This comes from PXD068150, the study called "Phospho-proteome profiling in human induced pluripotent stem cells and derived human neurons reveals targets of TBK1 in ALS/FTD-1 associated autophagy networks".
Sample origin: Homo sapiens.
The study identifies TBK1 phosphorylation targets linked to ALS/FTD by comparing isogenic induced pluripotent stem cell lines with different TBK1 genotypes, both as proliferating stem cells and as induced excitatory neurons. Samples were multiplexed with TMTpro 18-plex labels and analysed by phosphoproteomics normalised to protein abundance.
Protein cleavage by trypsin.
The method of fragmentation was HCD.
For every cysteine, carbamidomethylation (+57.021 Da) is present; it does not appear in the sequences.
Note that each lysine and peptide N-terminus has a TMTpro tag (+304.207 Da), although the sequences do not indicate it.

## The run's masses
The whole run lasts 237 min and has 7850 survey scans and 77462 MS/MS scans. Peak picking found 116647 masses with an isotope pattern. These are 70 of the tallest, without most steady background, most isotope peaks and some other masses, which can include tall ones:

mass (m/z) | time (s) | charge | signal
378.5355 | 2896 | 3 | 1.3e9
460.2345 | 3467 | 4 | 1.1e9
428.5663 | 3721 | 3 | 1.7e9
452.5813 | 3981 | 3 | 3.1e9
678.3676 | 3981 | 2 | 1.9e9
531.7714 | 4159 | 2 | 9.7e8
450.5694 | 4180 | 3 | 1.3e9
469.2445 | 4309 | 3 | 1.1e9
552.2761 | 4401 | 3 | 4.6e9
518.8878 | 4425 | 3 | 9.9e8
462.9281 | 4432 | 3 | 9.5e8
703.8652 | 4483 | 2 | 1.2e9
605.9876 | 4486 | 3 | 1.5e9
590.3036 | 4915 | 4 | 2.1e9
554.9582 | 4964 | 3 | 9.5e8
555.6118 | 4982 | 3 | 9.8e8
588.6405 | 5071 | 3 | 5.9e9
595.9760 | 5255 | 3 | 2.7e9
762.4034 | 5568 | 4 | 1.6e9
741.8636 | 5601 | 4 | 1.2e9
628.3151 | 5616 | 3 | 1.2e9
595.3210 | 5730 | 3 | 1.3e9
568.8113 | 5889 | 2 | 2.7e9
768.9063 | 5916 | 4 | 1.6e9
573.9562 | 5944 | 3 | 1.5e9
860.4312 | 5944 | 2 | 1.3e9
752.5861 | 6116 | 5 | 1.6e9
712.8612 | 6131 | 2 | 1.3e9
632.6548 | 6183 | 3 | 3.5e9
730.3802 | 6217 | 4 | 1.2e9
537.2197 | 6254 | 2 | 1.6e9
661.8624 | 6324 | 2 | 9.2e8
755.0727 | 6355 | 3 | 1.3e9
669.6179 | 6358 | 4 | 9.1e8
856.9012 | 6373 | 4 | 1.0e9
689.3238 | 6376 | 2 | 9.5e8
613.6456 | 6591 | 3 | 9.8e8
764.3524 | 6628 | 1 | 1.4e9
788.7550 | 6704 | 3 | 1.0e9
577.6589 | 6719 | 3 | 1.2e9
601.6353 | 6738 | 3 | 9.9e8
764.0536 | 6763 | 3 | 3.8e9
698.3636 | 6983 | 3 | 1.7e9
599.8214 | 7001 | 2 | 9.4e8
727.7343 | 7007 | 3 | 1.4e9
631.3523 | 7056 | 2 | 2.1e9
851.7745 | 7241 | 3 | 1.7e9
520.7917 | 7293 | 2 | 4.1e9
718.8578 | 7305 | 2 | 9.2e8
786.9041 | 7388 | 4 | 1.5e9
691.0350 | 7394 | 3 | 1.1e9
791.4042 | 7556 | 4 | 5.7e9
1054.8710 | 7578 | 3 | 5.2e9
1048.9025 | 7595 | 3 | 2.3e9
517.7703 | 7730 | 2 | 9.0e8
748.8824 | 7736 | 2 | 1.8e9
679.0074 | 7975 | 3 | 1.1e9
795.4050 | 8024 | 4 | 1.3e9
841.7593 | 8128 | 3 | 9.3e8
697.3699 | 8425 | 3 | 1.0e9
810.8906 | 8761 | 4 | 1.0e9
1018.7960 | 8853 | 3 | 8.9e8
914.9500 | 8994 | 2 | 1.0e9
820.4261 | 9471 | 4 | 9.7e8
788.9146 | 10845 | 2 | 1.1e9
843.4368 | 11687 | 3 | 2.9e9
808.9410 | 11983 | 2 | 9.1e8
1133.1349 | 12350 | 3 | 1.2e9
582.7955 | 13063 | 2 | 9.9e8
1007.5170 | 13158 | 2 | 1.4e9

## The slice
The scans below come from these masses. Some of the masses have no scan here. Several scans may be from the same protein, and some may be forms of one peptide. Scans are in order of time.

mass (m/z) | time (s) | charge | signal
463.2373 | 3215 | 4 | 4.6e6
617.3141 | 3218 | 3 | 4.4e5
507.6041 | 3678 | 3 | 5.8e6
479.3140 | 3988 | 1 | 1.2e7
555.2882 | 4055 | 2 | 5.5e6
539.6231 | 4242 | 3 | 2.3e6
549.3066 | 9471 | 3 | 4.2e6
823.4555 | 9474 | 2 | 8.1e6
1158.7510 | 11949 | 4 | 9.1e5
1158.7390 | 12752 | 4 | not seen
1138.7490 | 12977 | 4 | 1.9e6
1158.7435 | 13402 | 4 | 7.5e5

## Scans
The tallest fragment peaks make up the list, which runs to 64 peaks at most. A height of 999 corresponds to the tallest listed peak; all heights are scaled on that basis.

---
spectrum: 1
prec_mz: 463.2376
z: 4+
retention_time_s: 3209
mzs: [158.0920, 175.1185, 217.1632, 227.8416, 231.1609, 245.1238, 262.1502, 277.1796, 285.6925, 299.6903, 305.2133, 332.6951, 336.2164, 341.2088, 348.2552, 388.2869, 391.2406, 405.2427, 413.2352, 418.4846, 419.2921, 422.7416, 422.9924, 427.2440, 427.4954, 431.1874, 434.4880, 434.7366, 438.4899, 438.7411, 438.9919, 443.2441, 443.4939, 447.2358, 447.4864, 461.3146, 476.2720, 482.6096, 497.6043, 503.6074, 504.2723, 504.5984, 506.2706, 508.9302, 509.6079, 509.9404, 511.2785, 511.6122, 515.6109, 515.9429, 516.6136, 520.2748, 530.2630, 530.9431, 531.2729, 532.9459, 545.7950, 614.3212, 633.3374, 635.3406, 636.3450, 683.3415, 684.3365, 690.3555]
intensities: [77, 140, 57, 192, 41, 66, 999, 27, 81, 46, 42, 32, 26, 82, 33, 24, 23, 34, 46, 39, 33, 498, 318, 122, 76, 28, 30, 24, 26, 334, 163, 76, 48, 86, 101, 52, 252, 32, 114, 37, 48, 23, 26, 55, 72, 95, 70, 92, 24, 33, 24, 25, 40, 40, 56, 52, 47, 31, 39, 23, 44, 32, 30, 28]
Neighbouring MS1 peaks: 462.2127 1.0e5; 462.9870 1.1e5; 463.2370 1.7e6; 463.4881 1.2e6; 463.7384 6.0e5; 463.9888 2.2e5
Annotation: [(262.1502, "y2"), (438.7411, "p-H3PO4++++"), (438.9919, "p-H3PO4++++ iso1"), (175.1185, "y1"), (447.4864, "p-CH4SO++++ iso1"), (447.2358, "p-CH4SO++++"), (341.2088, "b3-H3PO4++"), (158.0920, "y1-NH3"), (245.1238, "y2-NH3"), (461.3146, "b1"), (299.6903, "b2++"), (305.2133, "whole tag"), (231.1609, "b1++"), (530.2630, "b7+++"), (405.2427, "y4++")]
First choice: RHT(+79.97)M(+15.99)DKDSR, 0.95
Protein: Serine/threonine-protein kinase WNK1 (WNK1, Q9H4A3)

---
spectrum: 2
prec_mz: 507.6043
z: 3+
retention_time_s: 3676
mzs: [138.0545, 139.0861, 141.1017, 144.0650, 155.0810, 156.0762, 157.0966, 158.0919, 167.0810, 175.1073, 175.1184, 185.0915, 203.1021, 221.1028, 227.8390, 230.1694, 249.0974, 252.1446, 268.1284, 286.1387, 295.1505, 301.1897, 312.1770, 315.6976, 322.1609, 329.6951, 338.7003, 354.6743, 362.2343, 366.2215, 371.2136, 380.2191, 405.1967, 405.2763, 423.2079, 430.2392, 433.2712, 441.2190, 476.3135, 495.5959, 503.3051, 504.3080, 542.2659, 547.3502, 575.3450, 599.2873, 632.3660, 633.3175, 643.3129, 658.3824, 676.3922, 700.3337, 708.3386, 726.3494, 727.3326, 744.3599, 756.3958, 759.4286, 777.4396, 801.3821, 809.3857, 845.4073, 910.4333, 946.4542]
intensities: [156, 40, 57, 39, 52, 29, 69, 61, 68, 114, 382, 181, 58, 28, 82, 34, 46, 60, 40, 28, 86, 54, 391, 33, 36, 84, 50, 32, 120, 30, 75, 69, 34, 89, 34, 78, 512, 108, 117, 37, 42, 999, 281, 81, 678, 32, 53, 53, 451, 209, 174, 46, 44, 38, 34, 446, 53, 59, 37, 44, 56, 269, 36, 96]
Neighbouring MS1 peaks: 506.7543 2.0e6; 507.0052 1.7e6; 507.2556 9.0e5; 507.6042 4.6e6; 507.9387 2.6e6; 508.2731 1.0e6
Annotation: [(504.3080, "b3"), (575.3450, "b4"), (433.2712, "b2"), (643.3129, "y5"), (744.3599, "y6"), (312.1770, "y2"), (175.1184, "y1"), (542.2659, "y4"), (845.4073, "y7"), (658.3824, "b5-H2O"), (185.0915, "internal TT-H2O"), (676.3922, "b5"), (362.2343, "b1"), (476.3135, "a3"), (175.1073, "internal TT-CO"), (441.2190, "y3"), (946.4542, "y8"), (405.2763, "a2"), (295.1505, "y2-NH3"), (547.3502, "a4"), (158.0919, "y1-NH3"), (759.4286, "b6-H2O"), (203.1021, "internal TT"), (726.3494, "y6-H2O"), (777.4396, "b6"), (322.1609, "y5++"), (423.2079, "y7++"), (405.1967, "internal TTTT"), (727.3326, "y6-NH3")]
First choice: GAAATTTTTEHR, 0.99
Protein: Serine/threonine-protein kinase WNK1 (WNK1, Q9H4A3)

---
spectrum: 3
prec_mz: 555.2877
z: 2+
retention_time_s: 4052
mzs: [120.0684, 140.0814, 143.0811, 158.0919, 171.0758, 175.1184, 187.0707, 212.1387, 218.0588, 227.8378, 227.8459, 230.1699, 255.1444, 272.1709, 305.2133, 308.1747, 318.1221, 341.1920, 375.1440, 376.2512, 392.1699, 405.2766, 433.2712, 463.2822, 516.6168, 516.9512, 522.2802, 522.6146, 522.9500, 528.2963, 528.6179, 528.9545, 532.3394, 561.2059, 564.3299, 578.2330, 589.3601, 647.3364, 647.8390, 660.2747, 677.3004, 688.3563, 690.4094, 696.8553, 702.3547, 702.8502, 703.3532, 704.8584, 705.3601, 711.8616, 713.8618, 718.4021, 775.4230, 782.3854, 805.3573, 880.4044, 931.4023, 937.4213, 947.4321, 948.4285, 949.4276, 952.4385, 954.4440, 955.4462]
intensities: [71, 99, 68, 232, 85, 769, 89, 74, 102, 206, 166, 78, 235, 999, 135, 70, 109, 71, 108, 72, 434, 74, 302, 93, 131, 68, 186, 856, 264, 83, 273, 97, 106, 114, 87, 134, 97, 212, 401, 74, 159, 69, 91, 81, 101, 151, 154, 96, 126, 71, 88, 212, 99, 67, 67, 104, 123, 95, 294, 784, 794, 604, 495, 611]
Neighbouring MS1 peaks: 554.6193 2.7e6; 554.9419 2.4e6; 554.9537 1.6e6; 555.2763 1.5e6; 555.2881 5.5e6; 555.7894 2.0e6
Annotation: [(175.1184, "y1"), (392.1699, "y3"), (433.2712, "b1"), (158.0919, "y1-NH3"), (718.4021, "b4"), (677.3004, "y6"), (305.2133, "whole tag"), (578.2330, "y5"), (561.2059, "y5-NH3"), (318.1221, "y2-NH3"), (375.1440, "y3-NH3"), (532.3394, "b2"), (775.4230, "b5"), (589.3601, "b3"), (690.4094, "a4"), (405.2766, "a1"), (660.2747, "y6-NH3")]
First choice: QVGEGCR, 0.99
Protein: Septin-6 (SEPTIN6, Q14141)

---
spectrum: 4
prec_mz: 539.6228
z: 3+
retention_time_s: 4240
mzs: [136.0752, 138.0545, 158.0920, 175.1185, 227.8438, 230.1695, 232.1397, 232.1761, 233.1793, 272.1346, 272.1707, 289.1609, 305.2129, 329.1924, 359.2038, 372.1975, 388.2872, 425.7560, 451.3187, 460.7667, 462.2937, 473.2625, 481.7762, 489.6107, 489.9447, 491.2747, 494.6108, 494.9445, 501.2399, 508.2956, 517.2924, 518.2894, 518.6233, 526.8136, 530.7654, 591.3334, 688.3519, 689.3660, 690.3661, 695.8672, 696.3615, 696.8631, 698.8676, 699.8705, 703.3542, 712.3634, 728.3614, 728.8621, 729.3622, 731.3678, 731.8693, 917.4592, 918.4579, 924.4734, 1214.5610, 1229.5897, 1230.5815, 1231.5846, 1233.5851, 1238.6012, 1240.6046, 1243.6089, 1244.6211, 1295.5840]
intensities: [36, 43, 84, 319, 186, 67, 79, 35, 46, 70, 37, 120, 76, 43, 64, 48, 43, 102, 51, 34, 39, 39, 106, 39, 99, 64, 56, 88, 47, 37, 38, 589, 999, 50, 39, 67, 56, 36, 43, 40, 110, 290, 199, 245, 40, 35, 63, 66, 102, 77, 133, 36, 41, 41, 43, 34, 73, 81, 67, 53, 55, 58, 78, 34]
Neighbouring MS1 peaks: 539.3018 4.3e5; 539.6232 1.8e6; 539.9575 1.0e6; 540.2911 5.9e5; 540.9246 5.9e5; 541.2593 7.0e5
Annotation: [(518.6233, "p-CH4SO+++ iso1"), (518.2894, "p-CH4SO+++"), (175.1185, "y1"), (289.1609, "y2"), (158.0920, "y1-NH3"), (305.2129, "whole tag"), (272.1346, "y2-NH3"), (591.3334, "b5++"), (491.2747, "b2"), (526.8136, "b4++"), (372.1975, "y3-CH4SO"), (501.2399, "y4-CH4SO"), (462.2937, "b3++"), (473.2625, "b2-H2O")]
First choice: ADKEEM(+15.99)NR, 0.90
Protein: V-type proton ATPase subunit C 1 (ATP6V1C1, P21283)

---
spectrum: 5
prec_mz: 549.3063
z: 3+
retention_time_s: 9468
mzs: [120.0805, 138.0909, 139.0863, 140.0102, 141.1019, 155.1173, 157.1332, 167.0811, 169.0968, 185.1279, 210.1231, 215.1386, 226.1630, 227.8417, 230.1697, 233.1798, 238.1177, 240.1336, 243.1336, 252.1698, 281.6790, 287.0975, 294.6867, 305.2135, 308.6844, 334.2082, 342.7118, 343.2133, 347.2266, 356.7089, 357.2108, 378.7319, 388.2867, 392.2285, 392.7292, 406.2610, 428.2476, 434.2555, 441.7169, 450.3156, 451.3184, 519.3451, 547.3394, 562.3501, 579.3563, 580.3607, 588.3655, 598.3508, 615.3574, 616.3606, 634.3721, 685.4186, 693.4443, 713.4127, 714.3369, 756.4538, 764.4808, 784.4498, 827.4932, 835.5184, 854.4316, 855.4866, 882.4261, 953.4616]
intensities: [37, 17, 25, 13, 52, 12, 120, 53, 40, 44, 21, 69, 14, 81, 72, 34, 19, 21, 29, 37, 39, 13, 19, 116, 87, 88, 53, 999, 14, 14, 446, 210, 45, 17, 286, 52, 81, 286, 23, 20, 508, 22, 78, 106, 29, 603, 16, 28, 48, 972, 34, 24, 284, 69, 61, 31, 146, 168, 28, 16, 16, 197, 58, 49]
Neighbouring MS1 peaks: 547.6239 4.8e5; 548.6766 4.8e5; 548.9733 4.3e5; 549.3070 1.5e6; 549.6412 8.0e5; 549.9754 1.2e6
Annotation: [(616.3606, "b3-H3PO4"), (580.3607, "y2"), (451.3184, "y1"), (434.2555, "b1"), (693.4443, "y3"), (855.4866, "b6-H3PO4"), (784.4498, "b5-H3PO4"), (764.4808, "y4"), (157.1332, "internal AL-CO"), (305.2135, "whole tag"), (562.3501, "y2-H2O"), (547.3394, "b2"), (713.4127, "b4-H3PO4"), (215.1386, "internal LE-CO"), (714.3369, "b3"), (882.4261, "b5"), (406.2610, "a1"), (141.1019, "internal PA-CO"), (953.4616, "b6"), (185.1279, "internal AL"), (169.0968, "internal PA"), (281.6790, "y2-H2O++"), (243.1336, "internal LE"), (519.3451, "a2"), (240.1336, "internal PAA"), (854.4316, "a5"), (835.5184, "y5"), (226.1630, "y1++"), (347.2266, "y3++")]
First choice: ELS(+79.97)PAALEK, 0.99
Protein: Surfeit locus protein 6 (SURF6, O75683)

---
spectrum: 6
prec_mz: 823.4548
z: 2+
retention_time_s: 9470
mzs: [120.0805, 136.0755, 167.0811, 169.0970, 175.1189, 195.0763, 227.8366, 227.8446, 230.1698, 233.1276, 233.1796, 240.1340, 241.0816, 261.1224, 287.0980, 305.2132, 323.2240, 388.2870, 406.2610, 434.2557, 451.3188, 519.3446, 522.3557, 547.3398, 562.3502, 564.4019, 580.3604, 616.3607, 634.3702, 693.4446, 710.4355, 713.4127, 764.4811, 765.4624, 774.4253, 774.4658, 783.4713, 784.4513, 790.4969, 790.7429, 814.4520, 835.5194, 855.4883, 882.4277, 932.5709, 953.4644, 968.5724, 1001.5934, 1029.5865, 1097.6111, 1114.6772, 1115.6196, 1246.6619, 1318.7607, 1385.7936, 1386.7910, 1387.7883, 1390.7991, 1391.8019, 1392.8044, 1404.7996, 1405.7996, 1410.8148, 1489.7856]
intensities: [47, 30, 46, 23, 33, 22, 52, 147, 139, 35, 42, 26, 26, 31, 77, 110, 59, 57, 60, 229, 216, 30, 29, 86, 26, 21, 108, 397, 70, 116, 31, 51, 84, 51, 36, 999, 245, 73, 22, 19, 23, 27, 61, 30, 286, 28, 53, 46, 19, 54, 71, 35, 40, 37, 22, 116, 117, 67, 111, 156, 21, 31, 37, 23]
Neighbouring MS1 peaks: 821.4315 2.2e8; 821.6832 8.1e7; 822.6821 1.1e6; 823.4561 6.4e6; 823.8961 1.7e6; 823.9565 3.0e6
Same neutral mass as scan 5, in a different charge state and at about the same time. The peaks in common include scan 5's b2, b5, b6, y1, y2, y3, y4 and y5.
Annotation: [(774.4658, "p-H3PO4++"), (616.3607, "b3-H3PO4"), (932.5709, "y6"), (434.2557, "b1"), (451.3188, "y1"), (693.4446, "y3"), (305.2132, "whole tag"), (580.3604, "y2"), (547.3398, "b2"), (764.4811, "y4"), (784.4513, "b5-H3PO4"), (1114.6772, "y8-H3PO4"), (855.4883, "b6-H3PO4"), (406.2610, "a1"), (1097.6111, "b8-H3PO4"), (968.5724, "b7-H3PO4"), (713.4127, "b4-H3PO4"), (1001.5934, "y7-H3PO4"), (519.3446, "a2"), (882.4277, "b5"), (953.4644, "b6"), (835.5194, "y5"), (240.1340, "internal PAA"), (562.3502, "y2-H2O"), (169.0970, "internal PA"), (814.4520, "p-H2O++")]
First choice: ELS(+79.97)PAALEK, 0.99
Protein: Surfeit locus protein 6 (SURF6, O75683)

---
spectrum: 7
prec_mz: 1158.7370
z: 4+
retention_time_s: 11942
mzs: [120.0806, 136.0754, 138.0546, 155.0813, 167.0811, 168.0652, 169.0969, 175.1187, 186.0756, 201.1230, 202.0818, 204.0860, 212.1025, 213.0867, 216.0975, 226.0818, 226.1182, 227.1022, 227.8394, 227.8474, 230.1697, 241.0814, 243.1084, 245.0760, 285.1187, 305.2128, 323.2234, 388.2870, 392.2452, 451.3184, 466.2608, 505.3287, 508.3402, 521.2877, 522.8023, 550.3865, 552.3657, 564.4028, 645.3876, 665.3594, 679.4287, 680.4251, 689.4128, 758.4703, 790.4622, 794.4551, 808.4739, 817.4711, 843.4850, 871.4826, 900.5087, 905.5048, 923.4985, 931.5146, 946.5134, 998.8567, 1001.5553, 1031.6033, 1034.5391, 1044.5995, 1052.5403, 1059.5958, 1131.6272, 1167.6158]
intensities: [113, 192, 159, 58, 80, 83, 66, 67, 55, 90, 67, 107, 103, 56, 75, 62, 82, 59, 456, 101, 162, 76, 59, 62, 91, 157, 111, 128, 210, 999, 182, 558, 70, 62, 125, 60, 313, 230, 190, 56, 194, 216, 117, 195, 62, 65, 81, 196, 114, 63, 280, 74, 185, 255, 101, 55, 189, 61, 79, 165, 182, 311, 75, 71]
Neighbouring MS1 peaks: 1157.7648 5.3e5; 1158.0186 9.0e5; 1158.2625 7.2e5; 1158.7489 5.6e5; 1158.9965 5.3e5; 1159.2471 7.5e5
Annotation: [(451.3184, "y1"), (505.3287, "b2"), (931.5146, "b6"), (564.4028, "y2"), (392.2452, "b1"), (817.4711, "b5"), (679.4287, "y3"), (136.0754, "imm. Y"), (923.4985, "y5"), (1052.5403, "y6"), (1044.5995, "b7"), (305.2128, "whole tag"), (689.4128, "b4"), (120.0806, "imm. F"), (201.1230, "internal LS"), (808.4739, "y4"), (216.0975, "internal SQ"), (1131.6272, "b8"), (202.0818, "internal NS"), (790.4622, "y4-H2O"), (245.0760, "internal ED"), (243.1084, "internal QN")]
First choice: SLPSQNLSQS(+79.97)LS(+79.97)NS(+79.97)FNSSYM(+15.99)SSDNESDIEDEDLK, 0.10; else SLPSQNLSQS(+79.97)LSNS(+79.97)FNS(+79.97)SYM(+15.99)SSDNESDIEDEDLK, 0.10; else SLPSQNLSQS(+79.97)LS(+79.97)NSFNS(+79.97)SYM(+15.99)SSDNESDIEDEDLK, 0.10
Protein: Serine/threonine-protein kinase WNK1 (WNK1, Q9H4A3), if the peptide is right

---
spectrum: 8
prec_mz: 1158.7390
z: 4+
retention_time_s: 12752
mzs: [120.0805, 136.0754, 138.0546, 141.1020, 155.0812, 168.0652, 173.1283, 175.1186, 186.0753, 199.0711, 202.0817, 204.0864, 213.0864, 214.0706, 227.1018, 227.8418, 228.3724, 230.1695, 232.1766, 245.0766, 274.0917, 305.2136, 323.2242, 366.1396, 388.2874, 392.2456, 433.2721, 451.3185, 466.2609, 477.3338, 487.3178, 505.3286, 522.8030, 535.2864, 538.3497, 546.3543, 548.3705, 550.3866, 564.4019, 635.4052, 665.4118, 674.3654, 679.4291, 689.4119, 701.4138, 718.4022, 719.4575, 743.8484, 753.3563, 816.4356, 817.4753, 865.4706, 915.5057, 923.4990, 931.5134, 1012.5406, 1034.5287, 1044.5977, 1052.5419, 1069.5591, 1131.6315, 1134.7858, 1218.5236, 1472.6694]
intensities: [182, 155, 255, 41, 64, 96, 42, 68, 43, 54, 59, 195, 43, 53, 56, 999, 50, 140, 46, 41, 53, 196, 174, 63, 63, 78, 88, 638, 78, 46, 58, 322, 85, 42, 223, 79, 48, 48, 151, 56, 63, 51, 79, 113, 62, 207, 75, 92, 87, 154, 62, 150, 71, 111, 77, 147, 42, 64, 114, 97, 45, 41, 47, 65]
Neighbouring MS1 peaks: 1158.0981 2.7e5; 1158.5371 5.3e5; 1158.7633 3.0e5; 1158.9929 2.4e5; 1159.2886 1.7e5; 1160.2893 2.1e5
Annotation: [(451.3185, "y1"), (505.3286, "b2"), (305.2136, "whole tag"), (120.0805, "imm. F"), (136.0754, "imm. Y"), (564.4019, "y2"), (1052.5419, "y6"), (689.4119, "b4"), (923.4990, "y5"), (679.4291, "y3"), (392.2456, "b1"), (931.5134, "b6"), (1044.5977, "b7"), (817.4753, "b5"), (487.3178, "b2-H2O"), (477.3338, "a2"), (1131.6315, "b8"), (1034.5287, "y6-H2O")]
First choice: SLPSQNLSQS(+79.97)LS(+79.97)NS(+79.97)FNSSYM(+15.99)SSDNESDIEDEDLK, 0.05; else SLPSQNLSQS(+79.97)LSNS(+79.97)FNS(+79.97)SYM(+15.99)SSDNESDIEDEDLK, 0.05; else SLPSQNLSQS(+79.97)LS(+79.97)NSFNS(+79.97)SYM(+15.99)SSDNESDIEDEDLK, 0.05; else SLPSQNLSQS(+79.97)LSNS(+79.97)FNSS(+79.97)YM(+15.99)SSDNESDIEDEDLK, 0.05
Protein: Serine/threonine-protein kinase WNK1 (WNK1, Q9H4A3), if the peptide is right

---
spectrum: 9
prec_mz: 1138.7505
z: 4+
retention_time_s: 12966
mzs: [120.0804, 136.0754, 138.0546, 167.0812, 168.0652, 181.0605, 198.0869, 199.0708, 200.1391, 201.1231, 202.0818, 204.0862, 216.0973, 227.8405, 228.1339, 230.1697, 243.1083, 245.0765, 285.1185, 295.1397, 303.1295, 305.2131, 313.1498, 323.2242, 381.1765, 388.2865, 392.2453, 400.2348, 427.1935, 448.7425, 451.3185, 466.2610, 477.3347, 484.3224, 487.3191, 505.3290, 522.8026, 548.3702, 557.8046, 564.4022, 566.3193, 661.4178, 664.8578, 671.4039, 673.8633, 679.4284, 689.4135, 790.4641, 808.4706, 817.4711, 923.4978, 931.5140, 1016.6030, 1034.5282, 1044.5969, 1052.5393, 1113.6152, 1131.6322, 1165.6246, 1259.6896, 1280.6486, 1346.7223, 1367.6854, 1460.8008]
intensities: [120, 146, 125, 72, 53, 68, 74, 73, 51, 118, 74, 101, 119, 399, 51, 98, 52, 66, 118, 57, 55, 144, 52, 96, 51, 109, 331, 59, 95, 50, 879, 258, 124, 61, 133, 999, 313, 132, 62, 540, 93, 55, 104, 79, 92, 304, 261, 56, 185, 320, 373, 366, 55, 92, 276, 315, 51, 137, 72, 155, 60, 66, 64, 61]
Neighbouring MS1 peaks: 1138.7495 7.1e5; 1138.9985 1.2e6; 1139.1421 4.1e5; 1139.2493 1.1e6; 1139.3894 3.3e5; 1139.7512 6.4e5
Annotation: [(505.3290, "b2"), (451.3185, "y1"), (564.4022, "y2"), (923.4978, "y5"), (931.5140, "b6"), (392.2453, "b1"), (817.4711, "b5"), (1052.5393, "y6"), (679.4284, "y3"), (1044.5969, "b7"), (689.4135, "b4"), (808.4706, "y4"), (1259.6896, "b9"), (136.0754, "imm. Y"), (305.2131, "whole tag"), (1131.6322, "b8"), (487.3191, "b2-H2O"), (477.3347, "a2"), (120.0804, "imm. F"), (216.0973, "internal SQ"), (285.1185, "internal SQS-H2O"), (201.1231, "internal LS"), (427.1935, "internal PSQN"), (1034.5282, "y6-H2O"), (671.4039, "b4-H2O"), (198.0869, "internal SQ-H2O"), (202.0818, "internal NS"), (1165.6246, "y7"), (245.0765, "internal ED"), (1346.7223, "b10"), (1367.6854, "y9"), (1280.6486, "y8"), (295.1397, "internal PSQ-H2O"), (790.4641, "y4-H2O"), (1016.6030, "a7"), (303.1295, "internal SQS"), (661.4178, "y3-H2O"), (313.1498, "internal PSQ"), (243.1083, "internal QN"), (1113.6152, "b8-H2O"), (228.1339, "internal NL"), (200.1391, "internal NL-CO")]
First choice: SLPSQNLSQSLS(+79.97)NS(+79.97)FNSSYM(+15.99)SSDNESDIEDEDLK, 0.05; else SLPSQNLSQSLSNS(+79.97)FNS(+79.97)SYM(+15.99)SSDNESDIEDEDLK, 0.05; else SLPSQNLSQSLS(+79.97)NSFNS(+79.97)SYM(+15.99)SSDNESDIEDEDLK, 0.05; else SLPSQNLSQSLS(+79.97)NSFNSS(+79.97)YM(+15.99)SSDNESDIEDEDLK, 0.05
Protein: Serine/threonine-protein kinase WNK1 (WNK1, Q9H4A3), if the peptide is right

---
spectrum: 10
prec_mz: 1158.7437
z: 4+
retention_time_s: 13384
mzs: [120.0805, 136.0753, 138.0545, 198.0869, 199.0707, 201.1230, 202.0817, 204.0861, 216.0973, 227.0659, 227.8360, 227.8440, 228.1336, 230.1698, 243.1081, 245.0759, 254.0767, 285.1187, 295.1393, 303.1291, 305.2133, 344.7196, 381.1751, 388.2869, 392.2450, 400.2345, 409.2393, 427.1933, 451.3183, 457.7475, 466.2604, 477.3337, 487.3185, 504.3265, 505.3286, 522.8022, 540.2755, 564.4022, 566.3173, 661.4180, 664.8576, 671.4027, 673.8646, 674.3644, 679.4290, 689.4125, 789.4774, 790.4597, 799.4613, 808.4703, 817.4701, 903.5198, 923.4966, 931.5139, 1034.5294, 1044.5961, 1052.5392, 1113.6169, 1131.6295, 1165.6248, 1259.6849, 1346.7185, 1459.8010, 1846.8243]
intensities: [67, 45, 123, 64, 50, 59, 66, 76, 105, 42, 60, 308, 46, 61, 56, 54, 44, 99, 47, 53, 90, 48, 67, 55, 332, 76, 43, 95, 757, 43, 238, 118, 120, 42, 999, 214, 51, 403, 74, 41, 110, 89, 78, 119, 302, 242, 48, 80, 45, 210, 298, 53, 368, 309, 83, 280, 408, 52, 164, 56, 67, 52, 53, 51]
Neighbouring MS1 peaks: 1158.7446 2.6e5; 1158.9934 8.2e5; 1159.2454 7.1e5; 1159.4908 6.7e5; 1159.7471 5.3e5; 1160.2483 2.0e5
Annotation: [(505.3286, "b2"), (451.3183, "y1"), (1052.5392, "y6"), (564.4022, "y2"), (923.4966, "y5"), (392.2450, "b1"), (931.5139, "b6"), (679.4290, "y3"), (817.4701, "b5"), (1044.5961, "b7"), (689.4125, "b4"), (808.4703, "y4"), (1131.6295, "b8"), (487.3185, "b2-H2O"), (477.3337, "a2"), (216.0973, "internal SQ"), (285.1187, "internal SQS-H2O"), (427.1933, "internal PSQN"), (305.2133, "whole tag"), (671.4027, "b4-H2O"), (1034.5294, "y6-H2O"), (790.4597, "y4-H2O"), (1259.6849, "b9"), (120.0805, "imm. F"), (202.0817, "internal SN"), (198.0869, "internal SQ-H2O"), (201.1230, "internal LS"), (243.1081, "internal QN"), (1165.6248, "y7"), (245.0759, "internal ED"), (1459.8010, "b11"), (903.5198, "a6"), (303.1291, "internal SQS"), (1346.7185, "b10"), (1113.6169, "b8-H2O"), (540.2755, "internal PSQNL"), (789.4774, "a5"), (228.1336, "internal NL"), (799.4613, "b5-H2O"), (136.0753, "imm. Y"), (227.0659, "internal ED-H2O"), (661.4180, "y3-H2O")]
First choice: SLPSQNLSQSLSNS(+79.97)FNS(+79.97)S(+79.97)YM(+15.99)SSDNESDIEDEDLK, 0.10; else SLPSQNLSQSLS(+79.97)NS(+79.97)FNS(+79.97)SYM(+15.99)SSDNESDIEDEDLK, 0.05; else SLPSQNLSQSLS(+79.97)NS(+79.97)FNSS(+79.97)YM(+15.99)SSDNESDIEDEDLK, 0.05; else SLPSQNLSQSLSNS(+79.97)FNS(+79.97)SYM(+15.99)S(+79.97)SDNESDIEDEDLK, 0.05
Protein: Serine/threonine-protein kinase WNK1 (WNK1, Q9H4A3), if the peptide is right

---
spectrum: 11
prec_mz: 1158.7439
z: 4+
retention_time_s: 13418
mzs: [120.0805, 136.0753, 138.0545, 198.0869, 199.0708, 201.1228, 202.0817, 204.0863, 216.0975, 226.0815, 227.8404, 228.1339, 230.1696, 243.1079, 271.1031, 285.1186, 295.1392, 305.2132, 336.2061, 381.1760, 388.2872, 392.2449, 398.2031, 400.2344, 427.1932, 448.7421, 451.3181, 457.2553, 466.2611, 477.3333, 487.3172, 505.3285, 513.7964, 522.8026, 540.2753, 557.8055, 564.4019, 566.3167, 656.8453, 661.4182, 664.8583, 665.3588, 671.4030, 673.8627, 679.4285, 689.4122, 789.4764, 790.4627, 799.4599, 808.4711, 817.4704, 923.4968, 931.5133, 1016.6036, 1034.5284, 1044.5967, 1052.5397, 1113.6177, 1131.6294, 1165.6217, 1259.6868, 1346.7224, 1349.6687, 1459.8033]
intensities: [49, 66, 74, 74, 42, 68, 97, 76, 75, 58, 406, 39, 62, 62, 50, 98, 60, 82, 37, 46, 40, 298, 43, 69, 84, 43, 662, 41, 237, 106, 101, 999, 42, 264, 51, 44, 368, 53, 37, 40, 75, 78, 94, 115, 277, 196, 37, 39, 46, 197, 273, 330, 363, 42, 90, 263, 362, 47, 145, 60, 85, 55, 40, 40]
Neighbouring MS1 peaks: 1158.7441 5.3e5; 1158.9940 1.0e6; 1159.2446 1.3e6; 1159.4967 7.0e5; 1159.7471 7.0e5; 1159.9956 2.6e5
Annotation: [(505.3285, "b2"), (451.3181, "y1"), (564.4019, "y2"), (931.5133, "b6"), (1052.5397, "y6"), (923.4968, "y5"), (392.2449, "b1"), (679.4285, "y3"), (817.4704, "b5"), (1044.5967, "b7"), (808.4711, "y4"), (689.4122, "b4"), (1131.6294, "b8"), (477.3333, "a2"), (487.3172, "b2-H2O"), (202.0817, "internal SN"), (671.4030, "b4-H2O"), (1034.5284, "y6-H2O"), (1259.6868, "b9"), (427.1932, "internal PSQN"), (305.2132, "whole tag"), (216.0975, "internal SQ"), (198.0869, "internal SQ-H2O"), (201.1228, "internal LS"), (136.0753, "imm. Y"), (243.1079, "internal QN"), (1165.6217, "y7"), (1346.7224, "b10"), (540.2753, "internal PSQNL"), (120.0805, "imm. F"), (1113.6177, "b8-H2O"), (799.4599, "b5-H2O"), (1016.6036, "a7"), (1349.6687, "y9-H3PO4"), (1459.8033, "b11"), (661.4182, "y3-H2O"), (228.1339, "internal NL"), (790.4627, "y4-H2O"), (789.4764, "a5")]
First choice: SLPSQNLSQSLSNSFNS(+79.97)S(+79.97)YM(+15.99)SSDNES(+79.97)DIEDEDLK, 0.35; else SLPSQNLSQSLSNSFNS(+79.97)SY(+79.97)M(+15.99)SSDNES(+79.97)DIEDEDLK, 0.10; else SLPSQNLSQSLSNSFNSS(+79.97)Y(+79.97)M(+15.99)SSDNES(+79.97)DIEDEDLK, 0.10; else SLPSQNLSQSLSNS(+79.97)FNS(+79.97)S(+79.97)YM(+15.99)SSDNESDIEDEDLK, 0.05
Protein: Serine/threonine-protein kinase WNK1 (WNK1, Q9H4A3), if the peptide is right

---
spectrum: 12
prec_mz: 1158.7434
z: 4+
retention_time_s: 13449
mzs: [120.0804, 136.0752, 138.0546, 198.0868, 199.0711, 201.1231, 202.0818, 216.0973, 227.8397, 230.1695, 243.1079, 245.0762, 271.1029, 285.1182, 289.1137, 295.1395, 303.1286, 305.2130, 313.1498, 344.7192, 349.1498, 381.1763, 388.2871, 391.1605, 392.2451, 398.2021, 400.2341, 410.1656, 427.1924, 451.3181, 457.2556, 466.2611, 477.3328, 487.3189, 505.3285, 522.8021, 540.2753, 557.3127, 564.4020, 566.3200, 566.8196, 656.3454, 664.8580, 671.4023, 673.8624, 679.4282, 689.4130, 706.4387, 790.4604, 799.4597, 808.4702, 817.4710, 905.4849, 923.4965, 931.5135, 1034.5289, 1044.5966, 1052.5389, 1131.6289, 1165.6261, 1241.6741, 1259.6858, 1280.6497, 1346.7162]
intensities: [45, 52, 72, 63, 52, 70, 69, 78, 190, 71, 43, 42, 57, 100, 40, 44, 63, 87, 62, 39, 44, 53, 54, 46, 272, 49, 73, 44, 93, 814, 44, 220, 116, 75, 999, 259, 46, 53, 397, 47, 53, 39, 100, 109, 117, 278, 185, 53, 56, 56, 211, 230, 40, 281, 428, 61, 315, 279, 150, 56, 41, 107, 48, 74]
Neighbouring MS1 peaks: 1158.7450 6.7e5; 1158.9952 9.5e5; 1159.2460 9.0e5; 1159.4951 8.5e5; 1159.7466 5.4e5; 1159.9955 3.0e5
Annotation: [(505.3285, "b2"), (451.3181, "y1"), (931.5135, "b6"), (564.4020, "y2"), (1044.5966, "b7"), (923.4965, "y5"), (1052.5389, "y6"), (679.4282, "y3"), (392.2451, "b1"), (817.4710, "b5"), (808.4702, "y4"), (689.4130, "b4"), (1131.6289, "b8"), (477.3328, "a2"), (671.4023, "b4-H2O"), (1259.6858, "b9"), (285.1182, "internal SQS-H2O"), (427.1924, "internal PSQN"), (305.2130, "whole tag"), (216.0973, "internal SQ"), (487.3189, "b2-H2O"), (1346.7162, "b10"), (201.1231, "internal LS"), (303.1286, "internal SQS"), (198.0868, "internal SQ-H2O"), (313.1498, "internal PSQ"), (1034.5289, "y6-H2O"), (1165.6261, "y7"), (790.4604, "y4-H2O"), (799.4597, "b5-H2O"), (136.0752, "imm. Y"), (1280.6497, "y8"), (540.2753, "internal PSQNL"), (120.0804, "imm. F"), (295.1395, "internal PSQ-H2O"), (243.1079, "internal QN"), (245.0762, "internal ED"), (1241.6741, "b9-H2O"), (905.4849, "y5-H2O")]
First choice: SLPSQNLSQSLS(+79.97)NS(+79.97)FNS(+79.97)SYM(+15.99)SSDNESDIEDEDLK, 0.10; else SLPSQNLSQSLSNS(+79.97)FNS(+79.97)S(+79.97)YM(+15.99)SSDNESDIEDEDLK, 0.10; else SLPSQNLSQSLSNS(+79.97)FNS(+79.97)SYM(+15.99)S(+79.97)SDNESDIEDEDLK, 0.10; else SLPSQNLSQSLSNS(+79.97)FNS(+79.97)SYM(+15.99)SS(+79.97)DNESDIEDEDLK, 0.10
Protein: Serine/threonine-protein kinase WNK1 (WNK1, Q9H4A3), if the peptide is right

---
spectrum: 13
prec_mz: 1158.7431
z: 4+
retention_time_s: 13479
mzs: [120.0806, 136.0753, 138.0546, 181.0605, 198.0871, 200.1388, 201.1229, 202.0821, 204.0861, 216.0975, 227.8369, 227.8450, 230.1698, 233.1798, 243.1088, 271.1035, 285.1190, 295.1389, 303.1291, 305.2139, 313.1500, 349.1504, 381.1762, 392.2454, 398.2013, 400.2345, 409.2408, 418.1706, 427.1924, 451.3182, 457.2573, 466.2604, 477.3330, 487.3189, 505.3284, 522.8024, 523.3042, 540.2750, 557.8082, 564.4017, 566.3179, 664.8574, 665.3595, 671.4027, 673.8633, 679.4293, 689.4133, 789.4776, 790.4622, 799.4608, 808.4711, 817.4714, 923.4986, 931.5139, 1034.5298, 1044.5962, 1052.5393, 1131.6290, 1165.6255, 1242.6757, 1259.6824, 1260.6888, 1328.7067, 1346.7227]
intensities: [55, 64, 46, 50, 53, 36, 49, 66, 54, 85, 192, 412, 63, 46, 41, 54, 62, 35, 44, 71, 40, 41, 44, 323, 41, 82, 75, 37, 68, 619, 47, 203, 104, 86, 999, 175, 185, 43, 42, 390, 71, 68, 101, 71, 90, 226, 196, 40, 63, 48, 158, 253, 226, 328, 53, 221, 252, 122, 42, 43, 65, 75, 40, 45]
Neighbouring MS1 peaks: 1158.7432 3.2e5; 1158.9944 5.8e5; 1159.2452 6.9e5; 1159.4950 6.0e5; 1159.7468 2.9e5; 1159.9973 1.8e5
Annotation: [(505.3284, "b2"), (451.3182, "y1"), (564.4017, "y2"), (931.5139, "b6"), (392.2454, "b1"), (817.4714, "b5"), (1052.5393, "y6"), (679.4293, "y3"), (923.4986, "y5"), (1044.5962, "b7"), (689.4133, "b4"), (808.4711, "y4"), (1131.6290, "b8"), (477.3330, "a2"), (487.3189, "b2-H2O"), (216.0975, "internal SQ"), (1260.6888, "b9 iso1"), (305.2139, "whole tag"), (671.4027, "b4-H2O"), (427.1924, "internal PSQN"), (1259.6824, "b9"), (136.0753, "imm. Y"), (790.4622, "y4-H2O"), (285.1190, "internal SQS-H2O"), (120.0806, "imm. F"), (1034.5298, "y6-H2O"), (198.0871, "internal SQ-H2O"), (201.1229, "internal LS"), (799.4608, "b5-H2O"), (1346.7227, "b10"), (303.1291, "internal SQS"), (540.2750, "internal PSQNL"), (1165.6255, "y7"), (243.1088, "internal QN"), (789.4776, "a5"), (313.1500, "internal PSQ"), (1328.7067, "b10-H2O"), (295.1389, "internal PSQ-H2O")]
First choice: SLPSQNLSQSLS(+79.97)NS(+79.97)FNS(+79.97)SYM(+15.99)SSDNESDIEDEDLK, 0.10; else SLPSQNLSQSLS(+79.97)NS(+79.97)FNSS(+79.97)YM(+15.99)SSDNESDIEDEDLK, 0.10; else SLPSQNLSQSLS(+79.97)NS(+79.97)FNSSYM(+15.99)S(+79.97)SDNESDIEDEDLK, 0.05; else SLPSQNLSQSLS(+79.97)NS(+79.97)FNSSYM(+15.99)SS(+79.97)DNESDIEDEDLK, 0.05
Protein: Serine/threonine-protein kinase WNK1 (WNK1, Q9H4A3), if the peptide is right

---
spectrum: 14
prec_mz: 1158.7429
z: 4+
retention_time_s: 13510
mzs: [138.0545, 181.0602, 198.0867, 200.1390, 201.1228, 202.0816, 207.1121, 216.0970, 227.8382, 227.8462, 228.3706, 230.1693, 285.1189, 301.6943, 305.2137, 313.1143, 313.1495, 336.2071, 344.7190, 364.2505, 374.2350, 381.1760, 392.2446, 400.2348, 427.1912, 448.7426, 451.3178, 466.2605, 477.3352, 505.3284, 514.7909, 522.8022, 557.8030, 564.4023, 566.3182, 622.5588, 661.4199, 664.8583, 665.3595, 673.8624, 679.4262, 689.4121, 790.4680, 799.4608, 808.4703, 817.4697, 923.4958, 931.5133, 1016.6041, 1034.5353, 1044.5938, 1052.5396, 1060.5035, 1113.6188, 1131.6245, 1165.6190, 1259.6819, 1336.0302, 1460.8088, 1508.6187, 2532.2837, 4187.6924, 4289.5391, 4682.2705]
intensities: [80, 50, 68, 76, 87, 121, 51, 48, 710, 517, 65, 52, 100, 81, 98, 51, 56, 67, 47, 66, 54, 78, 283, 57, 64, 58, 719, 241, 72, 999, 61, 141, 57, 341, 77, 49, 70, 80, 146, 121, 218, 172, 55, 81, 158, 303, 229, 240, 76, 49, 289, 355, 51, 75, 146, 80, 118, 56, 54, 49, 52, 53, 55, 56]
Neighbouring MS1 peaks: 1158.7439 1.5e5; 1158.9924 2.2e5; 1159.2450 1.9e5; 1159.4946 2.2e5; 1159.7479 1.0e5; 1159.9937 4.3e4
Annotation: [(505.3284, "b2"), (451.3178, "y1"), (1052.5396, "y6"), (564.4023, "y2"), (817.4697, "b5"), (1044.5938, "b7"), (392.2446, "b1"), (931.5133, "b6"), (923.4958, "y5"), (679.4262, "y3"), (689.4121, "b4"), (808.4703, "y4"), (1131.6245, "b8"), (202.0816, "internal SN"), (1259.6819, "b9"), (305.2137, "whole tag"), (201.1228, "internal LS"), (799.4608, "b5-H2O"), (1165.6190, "y7"), (1016.6041, "a7"), (1113.6188, "b8-H2O"), (477.3352, "a2"), (661.4199, "y3-H2O"), (198.0867, "internal SQ-H2O"), (364.2505, "a1"), (427.1912, "internal PSQN"), (313.1495, "internal PSQ"), (1034.5353, "y6-H2O"), (216.0970, "internal SQ")]
First choice: SLPSQNLSQS(+79.97)LSNS(+79.97)FNS(+79.97)SYM(+15.99)SSDNESDIEDEDLK, 0.05; else SLPSQNLSQS(+79.97)LS(+79.97)NS(+79.97)FNSSYM(+15.99)SSDNESDIEDEDLK, 0.05; else SLPSQNLSQSLSNS(+79.97)FNS(+79.97)S(+79.97)YM(+15.99)SSDNESDIEDEDLK, 0.05; else SLPSQNLSQS(+79.97)LS(+79.97)NSFNS(+79.97)SYM(+15.99)SSDNESDIEDEDLK, 0.05
Protein: Serine/threonine-protein kinase WNK1 (WNK1, Q9H4A3), if the peptide is right

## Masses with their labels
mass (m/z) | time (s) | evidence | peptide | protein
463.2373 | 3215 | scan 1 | RHT(+79.97)M(+15.99)DKDSR | WNK1
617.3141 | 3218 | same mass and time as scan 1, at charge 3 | RHT(+79.97)M(+15.99)DKDSR | WNK1
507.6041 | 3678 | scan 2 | GAAATTTTTEHR | WNK1
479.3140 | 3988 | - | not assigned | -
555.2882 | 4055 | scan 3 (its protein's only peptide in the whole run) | QVGEGCR | SEPTIN6 (rests on one peptide)
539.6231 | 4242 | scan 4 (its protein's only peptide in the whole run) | ADKEEM(+15.99)NR | ATP6V1C1 (rests on one peptide)
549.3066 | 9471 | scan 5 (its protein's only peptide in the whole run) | ELS(+79.97)PAALEK | SURF6 (rests on one peptide)
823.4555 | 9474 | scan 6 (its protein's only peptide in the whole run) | ELS(+79.97)PAALEK | SURF6 (rests on one peptide)
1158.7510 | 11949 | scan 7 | SLPSQNLSQS(+79.97)LS(+79.97)NS(+79.97)FNSSYM(+15.99)SSDNESDIEDEDLK (only a guess) | WNK1, if the peptide is right
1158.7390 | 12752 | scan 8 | SLPSQNLSQS(+79.97)LS(+79.97)NS(+79.97)FNSSYM(+15.99)SSDNESDIEDEDLK (only a guess) | WNK1, if the peptide is right
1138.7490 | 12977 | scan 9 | SLPSQNLSQSLS(+79.97)NS(+79.97)FNSSYM(+15.99)SSDNESDIEDEDLK (only a guess) | WNK1, if the peptide is right
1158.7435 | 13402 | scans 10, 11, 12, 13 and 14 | SLPSQNLSQSLSNSFNS(+79.97)S(+79.97)YM(+15.99)SSDNES(+79.97)DIEDEDLK (only a guess) | WNK1, if the peptide is right

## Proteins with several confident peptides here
- Scans 1 and 2: 2 peptides of Serine/threonine-protein kinase WNK1 (WNK1, Q9H4A3). These scans cover residues 58-78 of its 2382 residues. Scans 7, 8, 9, 10, 11, 12, 13 and 14 may belong here too.